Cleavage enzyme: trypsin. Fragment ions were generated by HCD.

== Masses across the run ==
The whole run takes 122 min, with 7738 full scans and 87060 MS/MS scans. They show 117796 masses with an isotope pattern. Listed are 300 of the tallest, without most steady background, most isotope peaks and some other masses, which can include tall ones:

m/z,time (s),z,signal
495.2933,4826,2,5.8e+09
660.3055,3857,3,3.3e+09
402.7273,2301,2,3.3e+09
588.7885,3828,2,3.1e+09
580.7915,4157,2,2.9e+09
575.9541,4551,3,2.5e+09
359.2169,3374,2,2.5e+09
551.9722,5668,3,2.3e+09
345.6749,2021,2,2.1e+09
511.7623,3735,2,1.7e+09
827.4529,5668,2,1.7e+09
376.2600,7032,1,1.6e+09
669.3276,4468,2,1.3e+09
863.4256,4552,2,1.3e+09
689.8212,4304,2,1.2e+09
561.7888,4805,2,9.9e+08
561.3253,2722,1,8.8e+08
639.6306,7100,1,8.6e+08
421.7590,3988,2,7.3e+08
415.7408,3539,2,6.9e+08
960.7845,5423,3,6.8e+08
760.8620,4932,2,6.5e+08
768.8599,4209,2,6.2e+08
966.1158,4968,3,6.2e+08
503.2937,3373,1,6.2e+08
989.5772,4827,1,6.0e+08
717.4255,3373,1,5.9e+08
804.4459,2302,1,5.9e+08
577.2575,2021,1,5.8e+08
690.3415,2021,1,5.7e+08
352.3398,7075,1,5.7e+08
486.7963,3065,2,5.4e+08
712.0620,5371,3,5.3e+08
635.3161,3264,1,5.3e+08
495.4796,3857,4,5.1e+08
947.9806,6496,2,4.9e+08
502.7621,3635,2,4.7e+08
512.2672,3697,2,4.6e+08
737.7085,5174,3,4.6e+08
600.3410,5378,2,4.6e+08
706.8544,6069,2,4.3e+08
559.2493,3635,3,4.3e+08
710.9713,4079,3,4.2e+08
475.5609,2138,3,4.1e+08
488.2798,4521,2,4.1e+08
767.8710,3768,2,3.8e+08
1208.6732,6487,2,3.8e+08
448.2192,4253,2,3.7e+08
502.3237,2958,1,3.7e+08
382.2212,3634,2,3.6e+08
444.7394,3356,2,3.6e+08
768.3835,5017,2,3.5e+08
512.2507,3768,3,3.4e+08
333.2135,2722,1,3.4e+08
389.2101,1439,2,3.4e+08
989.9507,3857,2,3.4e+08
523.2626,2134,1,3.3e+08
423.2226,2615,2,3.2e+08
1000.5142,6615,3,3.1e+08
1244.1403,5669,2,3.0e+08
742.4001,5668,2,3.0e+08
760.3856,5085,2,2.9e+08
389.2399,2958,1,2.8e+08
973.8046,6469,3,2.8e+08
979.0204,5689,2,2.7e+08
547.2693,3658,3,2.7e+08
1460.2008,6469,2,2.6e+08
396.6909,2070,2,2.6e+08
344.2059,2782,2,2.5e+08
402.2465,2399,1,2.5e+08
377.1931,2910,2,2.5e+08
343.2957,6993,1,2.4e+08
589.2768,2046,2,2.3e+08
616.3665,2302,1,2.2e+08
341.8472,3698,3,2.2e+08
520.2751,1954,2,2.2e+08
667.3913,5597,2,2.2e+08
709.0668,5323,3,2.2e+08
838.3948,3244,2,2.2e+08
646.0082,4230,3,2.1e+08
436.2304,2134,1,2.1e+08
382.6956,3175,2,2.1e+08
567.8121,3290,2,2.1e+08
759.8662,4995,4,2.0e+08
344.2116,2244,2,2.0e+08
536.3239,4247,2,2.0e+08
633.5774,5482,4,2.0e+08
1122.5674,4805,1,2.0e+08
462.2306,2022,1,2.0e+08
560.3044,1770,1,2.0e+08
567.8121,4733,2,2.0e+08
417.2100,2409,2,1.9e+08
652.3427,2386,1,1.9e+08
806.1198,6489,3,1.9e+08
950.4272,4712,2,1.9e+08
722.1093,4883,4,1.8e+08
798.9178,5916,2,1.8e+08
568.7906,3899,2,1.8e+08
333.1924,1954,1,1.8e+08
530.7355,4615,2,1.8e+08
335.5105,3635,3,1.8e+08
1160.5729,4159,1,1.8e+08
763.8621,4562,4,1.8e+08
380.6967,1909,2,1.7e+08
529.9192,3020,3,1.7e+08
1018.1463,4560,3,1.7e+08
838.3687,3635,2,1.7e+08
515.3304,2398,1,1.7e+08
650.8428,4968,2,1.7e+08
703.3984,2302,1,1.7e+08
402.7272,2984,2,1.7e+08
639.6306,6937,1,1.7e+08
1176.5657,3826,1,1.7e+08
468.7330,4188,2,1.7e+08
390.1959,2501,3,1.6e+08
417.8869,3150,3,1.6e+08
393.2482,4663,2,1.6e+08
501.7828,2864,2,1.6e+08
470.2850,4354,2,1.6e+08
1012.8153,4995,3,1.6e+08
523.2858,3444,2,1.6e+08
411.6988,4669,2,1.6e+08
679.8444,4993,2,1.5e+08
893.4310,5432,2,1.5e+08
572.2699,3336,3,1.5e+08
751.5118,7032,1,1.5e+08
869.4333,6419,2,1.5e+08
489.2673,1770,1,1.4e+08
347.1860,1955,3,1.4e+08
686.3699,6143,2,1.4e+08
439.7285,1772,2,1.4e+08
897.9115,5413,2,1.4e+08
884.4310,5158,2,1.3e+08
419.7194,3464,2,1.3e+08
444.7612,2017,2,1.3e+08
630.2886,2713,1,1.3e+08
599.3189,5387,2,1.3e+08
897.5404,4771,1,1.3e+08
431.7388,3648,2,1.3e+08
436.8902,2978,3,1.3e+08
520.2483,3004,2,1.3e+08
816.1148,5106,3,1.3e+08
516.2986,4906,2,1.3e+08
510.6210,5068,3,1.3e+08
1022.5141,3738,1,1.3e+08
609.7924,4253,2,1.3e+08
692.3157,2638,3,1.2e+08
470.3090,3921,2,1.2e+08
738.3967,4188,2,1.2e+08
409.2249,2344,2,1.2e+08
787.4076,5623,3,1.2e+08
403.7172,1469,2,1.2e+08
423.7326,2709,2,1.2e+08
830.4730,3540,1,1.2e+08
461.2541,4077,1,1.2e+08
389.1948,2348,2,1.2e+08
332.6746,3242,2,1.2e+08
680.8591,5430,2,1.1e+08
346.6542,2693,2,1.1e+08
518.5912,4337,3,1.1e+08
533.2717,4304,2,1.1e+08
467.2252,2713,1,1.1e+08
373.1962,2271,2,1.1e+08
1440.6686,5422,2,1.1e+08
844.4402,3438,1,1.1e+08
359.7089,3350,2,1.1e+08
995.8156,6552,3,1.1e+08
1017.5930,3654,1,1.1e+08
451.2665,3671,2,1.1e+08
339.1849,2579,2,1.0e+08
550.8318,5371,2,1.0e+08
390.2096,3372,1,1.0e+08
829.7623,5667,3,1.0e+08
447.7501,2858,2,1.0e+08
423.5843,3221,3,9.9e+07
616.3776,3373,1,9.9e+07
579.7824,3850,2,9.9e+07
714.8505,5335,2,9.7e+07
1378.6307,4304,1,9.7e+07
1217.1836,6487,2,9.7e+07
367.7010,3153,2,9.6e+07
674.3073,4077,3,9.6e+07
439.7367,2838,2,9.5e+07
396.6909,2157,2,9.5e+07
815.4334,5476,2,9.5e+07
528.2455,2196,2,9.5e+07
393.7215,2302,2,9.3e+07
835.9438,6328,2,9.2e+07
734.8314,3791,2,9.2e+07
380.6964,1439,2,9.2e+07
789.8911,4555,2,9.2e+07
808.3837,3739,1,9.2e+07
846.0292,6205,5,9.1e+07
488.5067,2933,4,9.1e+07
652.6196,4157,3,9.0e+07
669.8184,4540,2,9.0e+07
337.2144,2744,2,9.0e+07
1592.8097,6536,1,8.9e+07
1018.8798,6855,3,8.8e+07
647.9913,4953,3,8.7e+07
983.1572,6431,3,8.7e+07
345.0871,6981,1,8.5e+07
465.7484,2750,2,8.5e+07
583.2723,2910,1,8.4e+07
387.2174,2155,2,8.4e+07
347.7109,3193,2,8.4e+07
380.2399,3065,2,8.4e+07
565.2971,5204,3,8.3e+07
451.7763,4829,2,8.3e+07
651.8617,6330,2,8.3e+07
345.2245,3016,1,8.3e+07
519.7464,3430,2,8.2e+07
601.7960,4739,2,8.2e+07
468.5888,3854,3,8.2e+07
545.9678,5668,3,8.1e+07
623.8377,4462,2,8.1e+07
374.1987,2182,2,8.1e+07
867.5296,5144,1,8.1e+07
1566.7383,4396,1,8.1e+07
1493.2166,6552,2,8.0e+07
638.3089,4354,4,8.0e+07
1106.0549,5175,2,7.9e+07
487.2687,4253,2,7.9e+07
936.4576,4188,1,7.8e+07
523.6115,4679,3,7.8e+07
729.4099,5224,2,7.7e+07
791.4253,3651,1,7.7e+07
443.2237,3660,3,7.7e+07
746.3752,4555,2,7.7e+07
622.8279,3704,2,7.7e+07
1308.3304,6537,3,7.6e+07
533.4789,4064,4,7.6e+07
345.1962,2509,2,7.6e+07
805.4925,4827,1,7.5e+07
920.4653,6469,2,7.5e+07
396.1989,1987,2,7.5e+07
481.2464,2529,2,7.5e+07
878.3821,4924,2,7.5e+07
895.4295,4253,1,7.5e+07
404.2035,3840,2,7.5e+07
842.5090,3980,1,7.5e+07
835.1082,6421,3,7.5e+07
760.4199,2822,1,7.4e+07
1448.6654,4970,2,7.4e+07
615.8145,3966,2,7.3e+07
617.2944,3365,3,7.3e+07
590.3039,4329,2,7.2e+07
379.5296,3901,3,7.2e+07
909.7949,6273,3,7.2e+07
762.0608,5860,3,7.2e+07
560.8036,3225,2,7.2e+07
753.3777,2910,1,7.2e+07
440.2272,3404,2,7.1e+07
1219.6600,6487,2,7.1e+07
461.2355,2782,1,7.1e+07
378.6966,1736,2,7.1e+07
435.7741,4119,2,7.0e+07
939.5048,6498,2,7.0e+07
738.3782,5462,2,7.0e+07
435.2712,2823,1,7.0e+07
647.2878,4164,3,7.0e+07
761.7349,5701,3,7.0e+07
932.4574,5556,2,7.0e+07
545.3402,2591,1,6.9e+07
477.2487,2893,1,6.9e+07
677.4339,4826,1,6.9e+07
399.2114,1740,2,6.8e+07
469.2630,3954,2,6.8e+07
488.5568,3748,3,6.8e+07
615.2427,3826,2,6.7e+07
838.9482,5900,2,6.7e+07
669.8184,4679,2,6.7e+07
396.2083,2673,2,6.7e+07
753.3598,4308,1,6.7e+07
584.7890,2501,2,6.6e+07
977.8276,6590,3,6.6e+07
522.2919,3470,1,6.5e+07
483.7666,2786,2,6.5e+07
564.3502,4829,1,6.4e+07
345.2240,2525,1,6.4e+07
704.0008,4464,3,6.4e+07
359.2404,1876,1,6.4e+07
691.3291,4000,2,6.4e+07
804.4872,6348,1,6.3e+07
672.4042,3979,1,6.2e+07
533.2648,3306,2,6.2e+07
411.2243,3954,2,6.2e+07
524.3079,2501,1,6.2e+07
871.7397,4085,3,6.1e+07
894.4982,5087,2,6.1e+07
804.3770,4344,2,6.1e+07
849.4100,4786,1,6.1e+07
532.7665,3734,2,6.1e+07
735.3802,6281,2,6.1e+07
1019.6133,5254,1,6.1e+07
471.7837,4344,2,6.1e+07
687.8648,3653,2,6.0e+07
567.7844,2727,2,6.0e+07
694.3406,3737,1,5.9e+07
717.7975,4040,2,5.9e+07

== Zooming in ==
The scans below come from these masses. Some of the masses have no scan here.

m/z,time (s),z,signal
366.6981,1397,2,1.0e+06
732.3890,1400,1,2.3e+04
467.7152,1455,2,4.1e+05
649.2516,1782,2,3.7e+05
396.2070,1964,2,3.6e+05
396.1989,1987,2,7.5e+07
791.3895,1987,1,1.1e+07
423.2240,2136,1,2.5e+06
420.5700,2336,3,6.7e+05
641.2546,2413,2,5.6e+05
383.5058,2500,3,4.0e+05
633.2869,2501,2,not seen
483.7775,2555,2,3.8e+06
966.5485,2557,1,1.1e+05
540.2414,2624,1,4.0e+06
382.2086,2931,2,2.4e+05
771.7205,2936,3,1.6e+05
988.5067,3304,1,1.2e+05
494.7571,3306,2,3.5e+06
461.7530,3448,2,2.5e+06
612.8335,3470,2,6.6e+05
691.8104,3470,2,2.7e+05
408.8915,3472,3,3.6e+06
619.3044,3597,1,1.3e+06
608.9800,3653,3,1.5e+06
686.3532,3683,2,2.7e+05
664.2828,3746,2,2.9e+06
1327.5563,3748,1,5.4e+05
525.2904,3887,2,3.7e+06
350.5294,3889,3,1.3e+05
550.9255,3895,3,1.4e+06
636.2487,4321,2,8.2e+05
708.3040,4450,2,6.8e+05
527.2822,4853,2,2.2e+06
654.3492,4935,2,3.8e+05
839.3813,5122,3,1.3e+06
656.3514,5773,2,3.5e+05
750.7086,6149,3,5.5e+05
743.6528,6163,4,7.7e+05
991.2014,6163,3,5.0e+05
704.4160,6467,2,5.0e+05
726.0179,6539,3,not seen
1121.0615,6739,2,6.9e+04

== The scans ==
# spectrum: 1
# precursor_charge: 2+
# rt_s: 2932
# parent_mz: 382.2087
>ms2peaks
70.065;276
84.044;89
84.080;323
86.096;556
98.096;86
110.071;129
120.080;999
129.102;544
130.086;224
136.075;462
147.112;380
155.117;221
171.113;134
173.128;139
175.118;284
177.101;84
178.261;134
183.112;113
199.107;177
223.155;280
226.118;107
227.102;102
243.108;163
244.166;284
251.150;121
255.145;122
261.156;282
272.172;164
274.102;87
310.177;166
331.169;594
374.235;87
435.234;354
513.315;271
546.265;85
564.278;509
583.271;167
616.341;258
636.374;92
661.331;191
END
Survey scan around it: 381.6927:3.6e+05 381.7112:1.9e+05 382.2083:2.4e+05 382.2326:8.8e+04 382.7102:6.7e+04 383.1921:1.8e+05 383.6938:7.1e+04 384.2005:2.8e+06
Match: FGNAINK
Reliability: 98%
Alternatives: none close
Annotated peaks:
  147.112 y1
  261.156 y2
  374.235 y3
  616.341 y6
  129.102 y1-H2O
  130.086 y1-NH3
  177.101 a2
  243.108 internal GNA
  84.080 imm K-NH3
  86.096 imm L/I
  120.080 imm F

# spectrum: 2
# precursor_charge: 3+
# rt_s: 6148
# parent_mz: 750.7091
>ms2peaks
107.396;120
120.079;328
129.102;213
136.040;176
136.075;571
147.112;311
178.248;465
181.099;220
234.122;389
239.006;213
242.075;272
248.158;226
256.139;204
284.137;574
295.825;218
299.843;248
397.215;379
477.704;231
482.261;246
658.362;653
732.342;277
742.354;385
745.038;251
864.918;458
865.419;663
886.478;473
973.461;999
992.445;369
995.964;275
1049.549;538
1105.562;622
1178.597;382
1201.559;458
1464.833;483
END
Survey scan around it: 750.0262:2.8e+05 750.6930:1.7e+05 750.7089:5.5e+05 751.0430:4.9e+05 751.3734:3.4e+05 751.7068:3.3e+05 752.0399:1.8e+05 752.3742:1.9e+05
Match: KLEC[+71.0371]IAEDVEYEVFHVQK
Reliability: 90%
Alternatives: none close
Annotated peaks:
  147.112 y1
  886.478 y7
  1049.549 y8
  1178.597 y9
  658.362 b5
  973.461 b8
  1201.559 b10
  129.102 y1-H2O
  995.964 y16-H2O^2+
  745.038 p-NH3^3+
  120.079 imm F
  136.075 imm Y

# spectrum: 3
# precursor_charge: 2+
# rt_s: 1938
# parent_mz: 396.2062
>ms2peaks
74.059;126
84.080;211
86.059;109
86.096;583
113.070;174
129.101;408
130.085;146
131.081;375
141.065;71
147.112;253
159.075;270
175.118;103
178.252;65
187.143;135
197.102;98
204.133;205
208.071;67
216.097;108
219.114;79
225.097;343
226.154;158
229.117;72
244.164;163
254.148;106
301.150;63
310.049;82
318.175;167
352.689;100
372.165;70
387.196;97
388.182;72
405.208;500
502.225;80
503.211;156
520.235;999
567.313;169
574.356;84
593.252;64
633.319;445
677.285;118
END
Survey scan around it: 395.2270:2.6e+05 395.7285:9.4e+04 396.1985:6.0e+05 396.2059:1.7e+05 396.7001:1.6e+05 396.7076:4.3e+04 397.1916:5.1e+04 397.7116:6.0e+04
Match: SHFATTK
Reliability: 95%
Alternatives: none close
Annotated peaks:
  147.112 y1
  567.313 y5
  352.689 y6^2+
  225.097 b2
  372.165 b3
  129.101 y1-H2O
  130.085 y1-NH3
  197.102 a2
  387.196 p-H2O^2+
  74.059 imm T
  84.080 imm K-NH3
Likely co-fragmented peptide: GTLDSNGK [z=2] - b2 159.075, y2 204.133, y3 318.175, y4 405.208, y5 520.235, y6 633.319

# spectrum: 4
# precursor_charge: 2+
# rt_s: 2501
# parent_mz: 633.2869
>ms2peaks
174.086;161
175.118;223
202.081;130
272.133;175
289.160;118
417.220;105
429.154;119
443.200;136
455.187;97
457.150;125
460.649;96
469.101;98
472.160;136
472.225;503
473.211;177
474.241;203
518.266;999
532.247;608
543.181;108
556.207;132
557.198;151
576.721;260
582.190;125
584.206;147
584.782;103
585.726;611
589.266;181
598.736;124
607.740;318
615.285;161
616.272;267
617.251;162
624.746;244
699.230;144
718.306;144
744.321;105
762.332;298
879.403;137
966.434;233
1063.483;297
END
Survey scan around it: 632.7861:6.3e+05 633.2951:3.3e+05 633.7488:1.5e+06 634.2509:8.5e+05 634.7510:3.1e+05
Match: no confident match

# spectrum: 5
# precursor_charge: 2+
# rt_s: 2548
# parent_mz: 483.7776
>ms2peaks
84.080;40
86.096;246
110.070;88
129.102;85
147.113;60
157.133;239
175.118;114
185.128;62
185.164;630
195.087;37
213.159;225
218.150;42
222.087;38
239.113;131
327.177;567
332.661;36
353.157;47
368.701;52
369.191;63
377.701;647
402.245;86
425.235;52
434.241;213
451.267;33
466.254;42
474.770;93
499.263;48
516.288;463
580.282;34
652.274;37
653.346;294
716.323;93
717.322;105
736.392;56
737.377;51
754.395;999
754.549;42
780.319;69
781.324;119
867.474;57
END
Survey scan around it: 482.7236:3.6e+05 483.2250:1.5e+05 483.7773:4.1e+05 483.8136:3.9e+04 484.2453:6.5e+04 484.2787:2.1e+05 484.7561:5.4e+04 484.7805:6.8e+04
Match: VITHNLNR
Reliability: 99%
Alternatives: none close
Annotated peaks:
  175.118 y1
  402.245 y3
  516.288 y4
  653.346 y5
  327.177 y5^2+
  754.395 y6
  377.701 y6^2+
  867.474 y7
  434.241 y7^2+
  213.159 b2
  451.267 b4
  499.263 y4-NH3
  369.191 y6-NH3^2+
  425.235 y7-H2O^2+
  185.164 a2
  474.770 p-H2O^2+
  239.113 internal TH
  353.157 internal THN
  86.096 imm L/I
  110.070 imm H

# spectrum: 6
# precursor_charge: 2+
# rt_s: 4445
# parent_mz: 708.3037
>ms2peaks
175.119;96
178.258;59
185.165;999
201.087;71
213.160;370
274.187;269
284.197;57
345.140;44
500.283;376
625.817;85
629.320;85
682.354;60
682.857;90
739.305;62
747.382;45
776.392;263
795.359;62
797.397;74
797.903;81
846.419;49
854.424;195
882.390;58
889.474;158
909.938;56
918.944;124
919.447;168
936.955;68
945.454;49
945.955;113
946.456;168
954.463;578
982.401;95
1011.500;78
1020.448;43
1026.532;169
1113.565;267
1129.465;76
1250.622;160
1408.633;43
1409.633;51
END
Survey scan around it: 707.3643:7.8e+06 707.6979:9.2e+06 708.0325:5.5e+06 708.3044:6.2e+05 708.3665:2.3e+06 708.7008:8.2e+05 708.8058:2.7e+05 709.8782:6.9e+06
Match: not identified

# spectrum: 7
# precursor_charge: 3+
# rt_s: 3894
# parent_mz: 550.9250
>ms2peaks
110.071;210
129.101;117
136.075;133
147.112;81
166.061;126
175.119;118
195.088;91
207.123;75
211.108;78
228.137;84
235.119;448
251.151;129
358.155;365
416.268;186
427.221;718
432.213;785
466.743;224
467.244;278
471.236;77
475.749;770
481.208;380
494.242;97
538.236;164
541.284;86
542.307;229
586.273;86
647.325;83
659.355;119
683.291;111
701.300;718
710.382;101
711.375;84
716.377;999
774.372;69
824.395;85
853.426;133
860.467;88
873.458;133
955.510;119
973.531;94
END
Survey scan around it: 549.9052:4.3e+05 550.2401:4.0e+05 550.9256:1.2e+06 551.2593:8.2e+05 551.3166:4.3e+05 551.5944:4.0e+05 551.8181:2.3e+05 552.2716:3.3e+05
Match: YGHLDDPHGQDIQR
Reliability: 99%
Alternatives: none close
Annotated peaks:
  175.119 y1
  416.268 y3
  659.355 y5
  716.377 y6
  853.426 y7
  427.221 y7^2+
  475.749 y8^2+
  647.325 y11^2+
  358.155 b3
  471.236 b4
  586.273 b5
  701.300 b6
  466.743 y8-H2O^2+
  467.244 y8-NH3^2+
  683.291 b6-H2O
  195.088 internal GH
  251.151 internal HL
  481.208 internal HLDD
  110.071 imm H
  136.075 imm Y

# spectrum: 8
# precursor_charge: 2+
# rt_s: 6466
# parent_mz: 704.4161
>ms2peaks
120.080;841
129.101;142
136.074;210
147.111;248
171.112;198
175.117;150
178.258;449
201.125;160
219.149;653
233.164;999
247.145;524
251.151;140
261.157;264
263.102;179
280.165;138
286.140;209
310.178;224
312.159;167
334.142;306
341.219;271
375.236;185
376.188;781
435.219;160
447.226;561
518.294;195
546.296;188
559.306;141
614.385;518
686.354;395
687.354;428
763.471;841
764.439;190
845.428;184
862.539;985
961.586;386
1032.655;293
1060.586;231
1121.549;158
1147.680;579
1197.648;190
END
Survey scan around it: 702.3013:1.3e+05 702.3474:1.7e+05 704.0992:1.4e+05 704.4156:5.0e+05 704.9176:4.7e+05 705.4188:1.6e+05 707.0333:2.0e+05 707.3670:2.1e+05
Match: LFDAVVGAVLLYK
Reliability: 99%
Alternatives: none close
Annotated peaks:
  147.111 y1
  310.178 y2
  763.471 y7
  862.539 y8
  1032.655 y10
  1147.680 y11
  261.157 b2
  376.188 b3
  447.226 b4
  546.296 b5
  129.101 y1-H2O
  233.164 a2
  171.112 internal AV
  263.102 internal FD
  286.140 internal DAV
  334.142 internal FDA
  341.219 internal GAVL
  120.080 imm F
  136.074 imm Y

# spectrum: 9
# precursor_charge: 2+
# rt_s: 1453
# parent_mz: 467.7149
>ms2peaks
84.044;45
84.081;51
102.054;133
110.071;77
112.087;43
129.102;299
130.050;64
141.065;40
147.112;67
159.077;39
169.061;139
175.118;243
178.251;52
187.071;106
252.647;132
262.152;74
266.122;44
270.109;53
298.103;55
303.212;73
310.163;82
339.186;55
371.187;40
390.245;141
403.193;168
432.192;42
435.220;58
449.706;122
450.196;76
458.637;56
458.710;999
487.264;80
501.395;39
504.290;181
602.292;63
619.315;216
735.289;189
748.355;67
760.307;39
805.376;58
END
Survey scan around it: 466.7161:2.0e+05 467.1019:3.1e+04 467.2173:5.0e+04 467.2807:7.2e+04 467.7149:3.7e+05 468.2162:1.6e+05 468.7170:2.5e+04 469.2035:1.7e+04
Match: EGEDNSKR
Reliability: 99%
Alternatives: none close
Annotated peaks:
  175.118 y1
  303.212 y2
  390.245 y3
  504.290 y4
  252.647 y4^2+
  619.315 y5
  310.163 y5^2+
  748.355 y6
  805.376 y7
  403.193 y7^2+
  187.071 b2
  760.307 b7
  487.264 y4-NH3
  602.292 y5-NH3
  169.061 b2-H2O
  298.103 b3-H2O
  102.054 a1
  159.077 a2
  458.710 p-H2O^2+
  84.044 imm E-H2O
  84.081 imm K-NH3
  112.087 imm R-NH3

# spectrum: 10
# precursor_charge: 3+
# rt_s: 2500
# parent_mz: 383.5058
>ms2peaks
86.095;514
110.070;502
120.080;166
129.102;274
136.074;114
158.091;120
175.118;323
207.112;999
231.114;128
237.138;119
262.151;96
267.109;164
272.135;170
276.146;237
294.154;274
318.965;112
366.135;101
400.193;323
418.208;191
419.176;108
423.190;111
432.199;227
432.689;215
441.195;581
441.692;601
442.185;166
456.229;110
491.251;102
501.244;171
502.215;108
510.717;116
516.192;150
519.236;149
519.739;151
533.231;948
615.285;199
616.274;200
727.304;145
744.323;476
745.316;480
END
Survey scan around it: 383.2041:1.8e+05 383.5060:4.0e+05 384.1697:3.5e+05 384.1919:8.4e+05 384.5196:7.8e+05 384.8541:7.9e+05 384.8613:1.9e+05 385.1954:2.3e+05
Match: unassigned

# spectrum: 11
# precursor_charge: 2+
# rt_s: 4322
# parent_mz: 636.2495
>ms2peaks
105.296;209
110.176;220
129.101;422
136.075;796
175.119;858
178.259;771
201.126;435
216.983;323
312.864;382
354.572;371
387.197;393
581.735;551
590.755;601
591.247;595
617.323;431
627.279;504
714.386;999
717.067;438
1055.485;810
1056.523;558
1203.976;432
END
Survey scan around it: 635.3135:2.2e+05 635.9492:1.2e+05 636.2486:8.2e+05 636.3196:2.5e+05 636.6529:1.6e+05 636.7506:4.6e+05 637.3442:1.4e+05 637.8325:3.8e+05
Match: unidentified

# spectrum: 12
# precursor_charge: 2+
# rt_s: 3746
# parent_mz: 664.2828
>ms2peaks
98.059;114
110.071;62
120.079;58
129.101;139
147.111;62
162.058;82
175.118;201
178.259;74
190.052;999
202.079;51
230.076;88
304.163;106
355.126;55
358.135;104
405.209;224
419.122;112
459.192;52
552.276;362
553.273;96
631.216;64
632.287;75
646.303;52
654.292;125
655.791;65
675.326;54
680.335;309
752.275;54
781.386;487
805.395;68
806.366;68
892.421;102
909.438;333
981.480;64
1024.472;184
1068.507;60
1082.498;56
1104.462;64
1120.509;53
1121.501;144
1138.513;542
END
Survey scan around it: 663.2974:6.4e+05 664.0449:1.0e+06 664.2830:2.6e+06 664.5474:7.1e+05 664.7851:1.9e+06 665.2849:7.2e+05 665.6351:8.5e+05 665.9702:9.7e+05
Match: (ac)-M(ox)NDQTQFTER
Reliability: 99%
Alternatives: none close
Annotated peaks:
  175.118 y1
  304.163 y2
  405.209 y3
  552.276 y4
  680.335 y5
  781.386 y6
  909.438 y7
  1024.472 y8
  1138.513 y9
  190.052 b1
  419.122 b3
  892.421 y7-NH3
  1120.509 y9-H2O
  1121.501 y9-NH3
  355.126 b3-CH4SO
  162.058 a1
  632.287 p-CH4SO^2+
  230.076 internal ND
  358.135 internal NDQ
  120.079 imm F

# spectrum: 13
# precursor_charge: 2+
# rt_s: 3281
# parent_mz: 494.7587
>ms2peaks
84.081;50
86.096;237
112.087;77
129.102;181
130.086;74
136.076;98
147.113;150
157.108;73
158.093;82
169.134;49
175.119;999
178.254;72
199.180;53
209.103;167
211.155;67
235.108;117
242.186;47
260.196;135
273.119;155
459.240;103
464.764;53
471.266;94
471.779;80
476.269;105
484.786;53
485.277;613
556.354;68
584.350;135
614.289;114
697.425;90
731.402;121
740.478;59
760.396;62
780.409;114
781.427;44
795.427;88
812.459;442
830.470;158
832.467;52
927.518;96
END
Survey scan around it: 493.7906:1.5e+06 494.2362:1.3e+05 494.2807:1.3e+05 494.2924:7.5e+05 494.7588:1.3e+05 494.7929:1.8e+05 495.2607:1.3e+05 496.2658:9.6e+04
Match: AHYLEVEK
Reliability: 98%
Alternatives: none close
Annotated peaks:
  147.113 y1
  780.409 y6
  459.240 y7^2+
  209.103 b2
  614.289 b5
  129.102 y1-H2O
  130.086 y1-NH3
  84.081 imm K-NH3
  86.096 imm L/I
  136.076 imm Y

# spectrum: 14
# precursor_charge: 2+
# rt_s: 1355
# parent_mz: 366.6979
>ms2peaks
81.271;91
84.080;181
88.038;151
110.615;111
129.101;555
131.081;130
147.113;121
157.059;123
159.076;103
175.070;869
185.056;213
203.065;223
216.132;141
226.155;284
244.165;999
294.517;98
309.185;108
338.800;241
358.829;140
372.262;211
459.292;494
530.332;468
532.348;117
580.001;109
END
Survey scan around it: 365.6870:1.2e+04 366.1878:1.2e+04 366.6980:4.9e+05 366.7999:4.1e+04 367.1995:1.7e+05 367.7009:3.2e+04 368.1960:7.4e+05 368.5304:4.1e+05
Match: DSASKPK
Reliability: 99%
Alternatives: none close
Annotated peaks:
  147.113 y1
  244.165 y2
  372.262 y3
  459.292 y4
  530.332 y5
  309.185 y6^2+
  203.065 b2
  129.101 y1-H2O
  226.155 y2-H2O
  185.056 b2-H2O
  88.038 a1
  175.070 a2
  131.081 internal SA-CO
  159.076 internal SA
  84.080 imm K-NH3

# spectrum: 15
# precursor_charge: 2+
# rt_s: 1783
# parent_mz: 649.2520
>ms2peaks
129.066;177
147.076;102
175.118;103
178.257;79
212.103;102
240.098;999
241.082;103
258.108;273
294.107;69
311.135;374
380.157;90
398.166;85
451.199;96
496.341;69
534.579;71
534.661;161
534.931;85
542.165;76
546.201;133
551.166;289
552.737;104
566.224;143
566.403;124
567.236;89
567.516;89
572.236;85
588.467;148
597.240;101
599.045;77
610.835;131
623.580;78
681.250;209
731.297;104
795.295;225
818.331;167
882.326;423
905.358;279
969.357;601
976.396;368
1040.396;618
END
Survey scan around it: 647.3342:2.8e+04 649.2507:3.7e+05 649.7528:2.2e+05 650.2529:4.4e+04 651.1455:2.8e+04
Match: EQASSNDDM(ox)ER
Reliability: 99%
Alternatives: none close
Annotated peaks:
  175.118 y1
  451.199 y3
  566.224 y4
  681.250 y5
  795.295 y6
  882.326 y7
  969.357 y8
  1040.396 y9
  258.108 b2
  731.297 y6-CH4SO
  818.331 y7-CH4SO
  905.358 y8-CH4SO
  976.396 y9-CH4SO
  240.098 b2-H2O
  241.082 b2-NH3
  311.135 b3-H2O
  398.166 b4-H2O

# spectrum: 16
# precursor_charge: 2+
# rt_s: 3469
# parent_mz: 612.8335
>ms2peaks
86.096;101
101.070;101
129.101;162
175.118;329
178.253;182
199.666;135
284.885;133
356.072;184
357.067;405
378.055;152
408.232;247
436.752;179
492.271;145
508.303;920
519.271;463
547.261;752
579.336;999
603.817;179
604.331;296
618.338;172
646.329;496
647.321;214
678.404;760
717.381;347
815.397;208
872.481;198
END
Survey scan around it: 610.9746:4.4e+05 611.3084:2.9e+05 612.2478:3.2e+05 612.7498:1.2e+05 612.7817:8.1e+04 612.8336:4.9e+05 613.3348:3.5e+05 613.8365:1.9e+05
Match: (pyro)-QLQGHVAPHVR
Reliability: 99%
Alternatives: none close
Annotated peaks:
  175.118 y1
  508.303 y4
  579.336 y5
  678.404 y6
  408.232 y7^2+
  872.481 y8
  436.752 y8^2+
  547.261 b5
  646.329 b6
  717.381 b7
  492.271 y9-NH3^2+
  618.338 a6
  603.817 p-H2O^2+
  604.331 p-NH3^2+
  86.096 imm L/I
  101.070 imm Q

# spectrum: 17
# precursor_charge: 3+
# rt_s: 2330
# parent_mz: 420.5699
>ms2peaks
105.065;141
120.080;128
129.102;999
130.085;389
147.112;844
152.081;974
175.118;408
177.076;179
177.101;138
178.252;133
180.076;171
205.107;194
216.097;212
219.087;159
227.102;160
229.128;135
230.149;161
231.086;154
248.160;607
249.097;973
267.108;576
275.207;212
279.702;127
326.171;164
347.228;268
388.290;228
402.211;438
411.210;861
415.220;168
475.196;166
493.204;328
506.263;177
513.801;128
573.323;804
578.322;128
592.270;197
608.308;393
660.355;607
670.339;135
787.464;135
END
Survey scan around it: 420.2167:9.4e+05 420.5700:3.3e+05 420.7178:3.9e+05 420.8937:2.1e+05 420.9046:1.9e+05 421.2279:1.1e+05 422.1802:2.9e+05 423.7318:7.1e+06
Match: SQEKNDGLLKK
Reliability: 99%
Alternatives: none close
Annotated peaks:
  147.112 y1
  275.207 y2
  388.290 y3
  279.702 y5^2+
  787.464 y7
  216.097 b2
  129.102 y1-H2O
  130.085 y1-NH3
  513.801 y9-H2O^2+
  578.322 y10-NH3^2+

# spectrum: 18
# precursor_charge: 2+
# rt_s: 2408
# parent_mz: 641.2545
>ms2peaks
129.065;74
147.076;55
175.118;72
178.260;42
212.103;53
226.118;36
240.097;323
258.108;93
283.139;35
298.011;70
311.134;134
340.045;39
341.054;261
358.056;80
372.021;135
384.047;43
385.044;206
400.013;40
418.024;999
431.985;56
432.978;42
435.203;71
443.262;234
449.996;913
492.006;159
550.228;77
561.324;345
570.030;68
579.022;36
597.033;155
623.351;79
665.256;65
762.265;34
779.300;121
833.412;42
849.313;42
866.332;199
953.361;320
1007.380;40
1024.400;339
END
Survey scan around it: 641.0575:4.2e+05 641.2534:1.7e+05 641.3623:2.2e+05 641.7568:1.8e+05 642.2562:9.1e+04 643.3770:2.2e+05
Against scan 15, the neutral mass is about 15.99 Da lighter. Shared peaks include scan 15's b2 and y1. Shifted by that mass: that scan's y3 to 435.203, y4 to 550.228, y5 to 665.256, y6 to 779.300, y7 to 866.332.
Match: EQASSNDDMER
Reliability: 99%
Alternatives: none close
Annotated peaks:
  175.118 y1
  435.203 y3
  550.228 y4
  665.256 y5
  779.300 y6
  866.332 y7
  953.361 y8
  1024.400 y9
  258.108 b2
  762.265 y6-NH3
  849.313 y7-NH3
  1007.380 y9-NH3
  240.097 b2-H2O
  311.134 b3-H2O

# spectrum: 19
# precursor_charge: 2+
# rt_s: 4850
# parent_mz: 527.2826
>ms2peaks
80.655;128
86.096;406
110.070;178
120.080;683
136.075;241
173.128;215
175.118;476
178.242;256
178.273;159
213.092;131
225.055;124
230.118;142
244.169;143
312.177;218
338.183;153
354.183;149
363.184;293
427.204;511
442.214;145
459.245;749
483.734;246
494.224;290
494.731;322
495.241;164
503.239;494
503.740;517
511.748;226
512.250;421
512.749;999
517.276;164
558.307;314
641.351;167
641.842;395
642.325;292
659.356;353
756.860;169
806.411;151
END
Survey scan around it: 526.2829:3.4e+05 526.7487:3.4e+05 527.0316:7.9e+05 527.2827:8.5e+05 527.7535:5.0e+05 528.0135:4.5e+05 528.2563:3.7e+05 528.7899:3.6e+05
Match: unknown

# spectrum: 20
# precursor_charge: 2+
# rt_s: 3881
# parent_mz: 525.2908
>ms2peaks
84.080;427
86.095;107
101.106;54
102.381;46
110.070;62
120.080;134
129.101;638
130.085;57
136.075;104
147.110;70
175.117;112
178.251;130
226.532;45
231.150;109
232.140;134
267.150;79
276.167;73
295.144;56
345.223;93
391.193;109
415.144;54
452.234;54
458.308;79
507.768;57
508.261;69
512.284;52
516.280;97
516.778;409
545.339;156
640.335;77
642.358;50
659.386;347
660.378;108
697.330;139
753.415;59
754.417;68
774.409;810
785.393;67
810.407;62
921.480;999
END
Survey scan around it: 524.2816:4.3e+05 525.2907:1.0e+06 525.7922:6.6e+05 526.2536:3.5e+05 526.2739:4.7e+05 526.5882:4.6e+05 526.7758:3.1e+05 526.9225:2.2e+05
Match: KFDNSLIGR
Reliability: 99%
Alternatives: none close
Annotated peaks:
  175.117 y1
  232.140 y2
  345.223 y3
  458.308 y4
  545.339 y5
  659.386 y6
  774.409 y7
  921.480 y8
  276.167 b2
  391.193 b3
  642.358 y6-NH3
  452.234 y8-H2O^2+
  101.106 a1
  516.280 p-H2O^2+
  516.778 p-NH3^2+
  84.080 imm K-NH3
  86.095 imm L/I
  120.080 imm F

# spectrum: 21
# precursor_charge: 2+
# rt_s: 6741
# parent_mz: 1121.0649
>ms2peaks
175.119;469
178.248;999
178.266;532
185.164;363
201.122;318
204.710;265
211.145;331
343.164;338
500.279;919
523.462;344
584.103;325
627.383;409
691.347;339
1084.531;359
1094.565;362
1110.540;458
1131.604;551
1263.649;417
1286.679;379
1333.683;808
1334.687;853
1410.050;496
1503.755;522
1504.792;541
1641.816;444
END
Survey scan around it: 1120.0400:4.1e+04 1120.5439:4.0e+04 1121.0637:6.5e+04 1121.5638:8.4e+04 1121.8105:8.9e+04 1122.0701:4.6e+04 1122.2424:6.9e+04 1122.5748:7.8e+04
Match: SLQDFFGLAMSDSNLLDVIR
Reliability: 65%
Alternatives: none close
Annotated peaks:
  175.119 y1
  1131.604 y10
  1333.683 y12
  1503.755 y14
  201.122 b2
  1110.540 b10
  1334.687 y12 M+1

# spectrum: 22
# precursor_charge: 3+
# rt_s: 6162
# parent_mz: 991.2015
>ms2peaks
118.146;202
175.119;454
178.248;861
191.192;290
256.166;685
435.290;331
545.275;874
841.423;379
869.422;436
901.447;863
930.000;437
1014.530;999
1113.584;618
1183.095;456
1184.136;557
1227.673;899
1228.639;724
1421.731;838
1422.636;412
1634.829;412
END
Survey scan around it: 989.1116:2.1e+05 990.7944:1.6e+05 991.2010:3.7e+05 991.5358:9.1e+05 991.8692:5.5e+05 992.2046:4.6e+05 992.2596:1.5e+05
Match: GVVLTHYNIVAGIGGVGHNVIGWIGPTDR
Reliability: 90%
Alternatives: none close
Annotated peaks:
  175.119 y1
  545.275 y5
  901.447 y8
  1014.530 y9
  1113.584 y10
  1421.731 y13
  1634.829 y16
  256.166 b3
  930.000 b19^2+

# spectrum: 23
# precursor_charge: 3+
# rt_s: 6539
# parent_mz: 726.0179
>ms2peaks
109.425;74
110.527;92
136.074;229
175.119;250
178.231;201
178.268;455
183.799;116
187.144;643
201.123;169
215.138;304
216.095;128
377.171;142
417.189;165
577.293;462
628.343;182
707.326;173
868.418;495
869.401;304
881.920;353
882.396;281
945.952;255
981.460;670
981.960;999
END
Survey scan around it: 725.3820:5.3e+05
Match: TLAQDLEDLSTVYQTVSDR, carrying a sodium ion in place of a proton (+21.982 Da) at an undetermined site
Reliability: 40%
Alternatives: none close
Annotated peaks:
  175.119 y1
  377.171 y3
  577.293 y5
  868.418 y7
  881.920 y15^2+
  945.952 y16^2+
  981.460 y17^2+
  215.138 b2
  187.144 a2
  201.123 internal LS
  136.074 imm Y
  981.960 y17^2+ M+1

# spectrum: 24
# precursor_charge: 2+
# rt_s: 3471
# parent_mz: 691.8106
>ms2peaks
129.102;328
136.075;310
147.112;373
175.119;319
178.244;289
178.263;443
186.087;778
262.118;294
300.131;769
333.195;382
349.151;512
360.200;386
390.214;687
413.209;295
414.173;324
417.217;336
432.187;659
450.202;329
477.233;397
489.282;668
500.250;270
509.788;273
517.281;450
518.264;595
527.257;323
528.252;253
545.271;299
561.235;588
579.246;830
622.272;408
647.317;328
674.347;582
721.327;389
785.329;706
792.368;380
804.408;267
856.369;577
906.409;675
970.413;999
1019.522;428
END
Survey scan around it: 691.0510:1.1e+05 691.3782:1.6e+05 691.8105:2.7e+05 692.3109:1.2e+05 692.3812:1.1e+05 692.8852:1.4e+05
Match: ANNLNAYM(ox)DANR
Reliability: 99%
Alternatives: none close
Annotated peaks:
  175.119 y1
  360.200 y3
  622.272 y5
  785.329 y6
  856.369 y7
  970.413 y8
  186.087 b2
  300.131 b3
  413.209 b4
  527.257 b5
  721.327 y6-CH4SO
  792.368 y7-CH4SO
  906.409 y8-CH4SO
  349.151 internal NAY
  136.075 imm Y

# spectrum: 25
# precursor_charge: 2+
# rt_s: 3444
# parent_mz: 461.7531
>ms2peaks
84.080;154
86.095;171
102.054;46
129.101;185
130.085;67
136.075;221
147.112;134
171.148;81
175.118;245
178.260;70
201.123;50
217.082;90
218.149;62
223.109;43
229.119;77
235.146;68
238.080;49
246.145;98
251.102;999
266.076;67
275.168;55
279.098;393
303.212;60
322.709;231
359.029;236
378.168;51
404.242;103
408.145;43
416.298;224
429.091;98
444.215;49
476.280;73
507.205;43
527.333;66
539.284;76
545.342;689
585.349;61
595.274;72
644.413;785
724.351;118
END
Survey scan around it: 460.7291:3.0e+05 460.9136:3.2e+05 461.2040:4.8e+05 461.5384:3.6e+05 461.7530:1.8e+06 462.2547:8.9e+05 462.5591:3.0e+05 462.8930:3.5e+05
Match: DYVELKR
Reliability: 99%
Alternatives: none close
Annotated peaks:
  175.118 y1
  303.212 y2
  416.298 y3
  545.342 y4
  644.413 y5
  322.709 y5^2+
  404.242 y6^2+
  279.098 b2
  378.168 b3
  507.205 b4
  527.333 y4-H2O
  251.102 a2
  201.123 internal VE-CO
  229.119 internal VE
  84.080 imm K-NH3
  86.095 imm L/I
  102.054 imm E
  136.075 imm Y

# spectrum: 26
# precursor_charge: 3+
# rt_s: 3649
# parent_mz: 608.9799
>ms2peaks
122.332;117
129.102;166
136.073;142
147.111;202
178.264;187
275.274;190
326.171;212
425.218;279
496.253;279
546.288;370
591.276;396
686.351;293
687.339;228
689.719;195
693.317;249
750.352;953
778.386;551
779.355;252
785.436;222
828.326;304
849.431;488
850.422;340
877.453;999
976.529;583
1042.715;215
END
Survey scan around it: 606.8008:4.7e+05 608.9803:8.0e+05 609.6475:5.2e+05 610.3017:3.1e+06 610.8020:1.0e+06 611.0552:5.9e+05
Match: LVGGHEGAGVVVGM(ox)GENVK
Reliability: 90%
Alternatives: none close
Annotated peaks:
  147.111 y1
  546.288 y5
  693.317 y6
  750.352 y7
  425.218 y8^2+
  778.386 b9
  877.453 b10
  976.529 b11
  129.102 y1-H2O
  686.351 y7-CH4SO

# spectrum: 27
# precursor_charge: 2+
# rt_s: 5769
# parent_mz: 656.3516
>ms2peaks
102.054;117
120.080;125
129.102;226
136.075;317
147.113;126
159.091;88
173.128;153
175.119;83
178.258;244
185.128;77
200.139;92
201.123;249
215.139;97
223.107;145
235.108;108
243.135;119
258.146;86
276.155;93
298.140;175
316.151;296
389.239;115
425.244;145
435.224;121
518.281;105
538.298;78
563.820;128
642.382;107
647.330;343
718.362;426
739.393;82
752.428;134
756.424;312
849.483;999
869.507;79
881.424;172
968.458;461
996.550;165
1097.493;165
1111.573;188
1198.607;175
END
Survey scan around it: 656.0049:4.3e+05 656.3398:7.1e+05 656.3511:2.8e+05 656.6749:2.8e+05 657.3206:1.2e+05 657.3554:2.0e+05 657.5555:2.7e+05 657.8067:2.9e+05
Match: ISDFPTIYSLR
Reliability: 99%
Alternatives: none close
Annotated peaks:
  175.119 y1
  538.298 y4
  752.428 y6
  849.483 y7
  425.244 y7^2+
  996.550 y8
  1111.573 y9
  1198.607 y10
  201.123 b2
  316.151 b3
  298.140 b3-H2O
  173.128 a2
  215.139 internal TI
  120.080 imm F
  136.075 imm Y
Likely co-fragmented peptide: AKLESLNLESYAEELEK [z=3] - y1 147.113, b2 200.139, y2 276.155, y3 389.239, y4 518.281, b6 642.382, y6 718.362, b7 756.424, b8 869.507, y7 881.424, y8 968.458, y9 1097.493

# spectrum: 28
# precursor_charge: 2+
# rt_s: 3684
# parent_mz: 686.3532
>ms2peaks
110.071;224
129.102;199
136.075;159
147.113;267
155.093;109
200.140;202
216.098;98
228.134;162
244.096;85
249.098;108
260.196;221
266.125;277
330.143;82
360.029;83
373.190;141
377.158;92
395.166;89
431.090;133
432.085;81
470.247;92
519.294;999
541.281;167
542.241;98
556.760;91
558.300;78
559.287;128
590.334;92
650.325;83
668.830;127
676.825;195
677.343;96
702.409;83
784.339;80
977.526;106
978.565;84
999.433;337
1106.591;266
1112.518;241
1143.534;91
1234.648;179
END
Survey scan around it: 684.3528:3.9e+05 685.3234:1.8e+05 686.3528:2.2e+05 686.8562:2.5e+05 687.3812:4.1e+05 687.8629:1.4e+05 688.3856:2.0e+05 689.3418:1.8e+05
Match: HQEFQNTNIIK
Reliability: 99%
Alternatives: none close
Annotated peaks:
  147.113 y1
  260.196 y2
  702.409 y6
  977.526 y8
  1106.591 y9
  1234.648 y10
  266.125 b2
  395.166 b3
  542.241 b4
  784.339 b6
  999.433 b8
  1112.518 b9
  556.760 b9^2+
  129.102 y1-H2O
  249.098 b2-NH3
  377.158 b3-H2O
  677.343 p-H2O^2+
  200.140 internal NI-CO
  216.098 internal NT
  228.134 internal NI
  330.143 internal NTN
  110.071 imm H

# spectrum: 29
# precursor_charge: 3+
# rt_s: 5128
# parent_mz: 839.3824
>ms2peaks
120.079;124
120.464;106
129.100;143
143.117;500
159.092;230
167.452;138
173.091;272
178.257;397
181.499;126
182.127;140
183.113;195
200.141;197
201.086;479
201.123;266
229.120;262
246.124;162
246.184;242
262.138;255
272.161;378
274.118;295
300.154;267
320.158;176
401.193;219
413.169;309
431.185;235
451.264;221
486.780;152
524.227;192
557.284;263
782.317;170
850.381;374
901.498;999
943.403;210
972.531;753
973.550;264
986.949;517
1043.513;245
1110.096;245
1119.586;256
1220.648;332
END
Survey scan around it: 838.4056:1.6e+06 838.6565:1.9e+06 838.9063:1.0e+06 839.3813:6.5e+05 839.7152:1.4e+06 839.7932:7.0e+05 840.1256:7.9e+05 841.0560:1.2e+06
Match: AEETISWLDSNTTASKEEFDDK
Reliability: 90%
Alternatives: none close
Annotated peaks:
  262.138 y2
  524.227 y4
  782.317 y6
  850.381 y15^2+
  986.949 y17^2+
  201.086 b2
  129.100 y1-H2O
  413.169 b4-H2O
  173.091 a2
  120.079 imm F
  159.092 imm W

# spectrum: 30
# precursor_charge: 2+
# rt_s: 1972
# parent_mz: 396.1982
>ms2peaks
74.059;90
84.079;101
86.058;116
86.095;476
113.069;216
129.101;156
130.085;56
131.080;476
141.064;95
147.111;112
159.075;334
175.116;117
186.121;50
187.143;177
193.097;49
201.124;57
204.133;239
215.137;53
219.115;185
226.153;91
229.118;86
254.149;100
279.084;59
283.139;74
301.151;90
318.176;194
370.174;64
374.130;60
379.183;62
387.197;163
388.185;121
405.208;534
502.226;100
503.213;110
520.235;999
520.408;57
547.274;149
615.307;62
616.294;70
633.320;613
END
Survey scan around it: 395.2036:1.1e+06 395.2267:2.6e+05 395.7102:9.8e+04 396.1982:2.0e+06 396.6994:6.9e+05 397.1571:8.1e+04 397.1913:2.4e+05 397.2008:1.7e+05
Match: GTLDSNGK
Reliability: 99%
Alternatives: none close
Annotated peaks:
  147.111 y1
  204.133 y2
  318.176 y3
  405.208 y4
  520.235 y5
  633.320 y6
  159.075 b2
  129.101 y1-H2O
  130.085 y1-NH3
  186.121 y2-H2O
  301.151 y3-NH3
  388.185 y4-NH3
  502.226 y5-H2O
  503.213 y5-NH3
  615.307 y6-H2O
  616.294 y6-NH3
  141.064 b2-H2O
  254.149 b3-H2O
  131.080 a2
  387.197 p-H2O^2+
  187.143 internal TL-CO
  201.124 internal LD-CO
  215.137 internal TL
  229.118 internal LD
  374.130 internal DSNG
  74.059 imm T
  84.079 imm K-NH3
  86.095 imm L/I

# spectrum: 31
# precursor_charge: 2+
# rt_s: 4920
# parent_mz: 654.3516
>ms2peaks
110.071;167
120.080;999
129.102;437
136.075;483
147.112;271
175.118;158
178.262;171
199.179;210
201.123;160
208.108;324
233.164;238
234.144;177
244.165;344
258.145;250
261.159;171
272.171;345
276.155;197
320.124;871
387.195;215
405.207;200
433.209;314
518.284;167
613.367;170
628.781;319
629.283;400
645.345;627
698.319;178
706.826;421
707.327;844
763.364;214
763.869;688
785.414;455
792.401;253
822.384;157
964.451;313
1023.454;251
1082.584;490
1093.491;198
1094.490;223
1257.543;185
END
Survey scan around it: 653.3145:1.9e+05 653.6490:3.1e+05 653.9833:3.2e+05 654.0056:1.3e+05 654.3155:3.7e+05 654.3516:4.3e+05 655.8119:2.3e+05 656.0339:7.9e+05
Match: QPPSLGDIVEPR
Reliability: 90%
Alternatives: none close
Annotated peaks:
  175.118 y1
  272.171 y2
  613.367 y5
  785.414 y7
  1082.584 y10
  208.108 b2-H2O
  645.345 p-H2O^2+

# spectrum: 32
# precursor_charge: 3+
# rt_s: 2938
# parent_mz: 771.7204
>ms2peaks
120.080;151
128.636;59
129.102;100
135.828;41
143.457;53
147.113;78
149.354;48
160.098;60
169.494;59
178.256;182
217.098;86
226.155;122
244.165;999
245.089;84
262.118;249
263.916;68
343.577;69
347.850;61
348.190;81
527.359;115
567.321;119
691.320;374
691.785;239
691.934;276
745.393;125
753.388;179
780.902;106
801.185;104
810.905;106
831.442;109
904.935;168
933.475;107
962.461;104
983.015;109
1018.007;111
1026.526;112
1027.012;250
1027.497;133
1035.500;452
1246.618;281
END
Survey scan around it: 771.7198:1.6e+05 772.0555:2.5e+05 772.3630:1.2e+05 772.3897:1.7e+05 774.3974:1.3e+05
Match: FNSTTTTAPSHKDDVRPVDPK
Reliability: 90%
Alternatives: none close
Annotated peaks:
  147.113 y1
  244.165 y2
  745.393 y13^2+
  780.902 y14^2+
  831.442 y15^2+
  983.015 y18^2+
  1026.526 y19^2+
  262.118 b2
  1035.500 b19^2+
  129.102 y1-H2O
  226.155 y2-H2O
  1018.007 y19-NH3^2+
  245.089 b2-NH3
  120.080 imm F

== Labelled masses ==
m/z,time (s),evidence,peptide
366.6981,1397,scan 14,DSASKPK
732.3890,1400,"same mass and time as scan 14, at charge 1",DSASKPK
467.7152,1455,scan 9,EGEDNSKR
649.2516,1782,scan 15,EQASSNDDM(ox)ER
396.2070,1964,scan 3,SHFATTK
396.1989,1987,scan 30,GTLDSNGK
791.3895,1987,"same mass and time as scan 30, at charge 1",GTLDSNGK
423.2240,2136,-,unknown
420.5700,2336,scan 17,SQEKNDGLLKK
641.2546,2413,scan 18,EQASSNDDMER
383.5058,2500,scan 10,unknown
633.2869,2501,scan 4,unknown
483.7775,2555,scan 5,VITHNLNR
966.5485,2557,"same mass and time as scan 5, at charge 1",VITHNLNR
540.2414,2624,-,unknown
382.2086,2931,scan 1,FGNAINK
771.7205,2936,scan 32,FNSTTTTAPSHKDDVRPVDPK
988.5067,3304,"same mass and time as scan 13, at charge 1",AHYLEVEK
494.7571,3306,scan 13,AHYLEVEK
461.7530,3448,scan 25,DYVELKR
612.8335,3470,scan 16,(pyro)-QLQGHVAPHVR
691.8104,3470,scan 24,ANNLNAYM(ox)DANR
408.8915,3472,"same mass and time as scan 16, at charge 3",(pyro)-QLQGHVAPHVR
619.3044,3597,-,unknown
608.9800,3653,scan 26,LVGGHEGAGVVVGM(ox)GENVK
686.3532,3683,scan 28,HQEFQNTNIIK
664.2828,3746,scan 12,(ac)-M(ox)NDQTQFTER
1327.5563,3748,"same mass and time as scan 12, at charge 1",(ac)-M(ox)NDQTQFTER
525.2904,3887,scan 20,KFDNSLIGR
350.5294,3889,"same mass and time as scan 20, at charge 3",KFDNSLIGR
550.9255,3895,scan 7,YGHLDDPHGQDIQR
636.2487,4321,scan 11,unknown
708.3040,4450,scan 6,unknown
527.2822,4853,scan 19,unknown
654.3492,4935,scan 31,QPPSLGDIVEPR
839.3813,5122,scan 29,AEETISWLDSNTTASKEEFDDK
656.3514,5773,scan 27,ISDFPTIYSLR
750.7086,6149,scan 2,KLEC[+71.0371]IAEDVEYEVFHVQK
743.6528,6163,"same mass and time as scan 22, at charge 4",GVVLTHYNIVAGIGGVGHNVIGWIGPTDR
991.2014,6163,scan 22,GVVLTHYNIVAGIGGVGHNVIGWIGPTDR
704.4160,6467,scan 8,LFDAVVGAVLLYK
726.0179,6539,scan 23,"TLAQDLEDLSTVYQTVSDR and a sodium ion in place of a proton (+21.982 Da), position not fixed by the fragments (only a guess)"
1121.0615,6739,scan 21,SLQDFFGLAMSDSNLLDVIR (uncertain)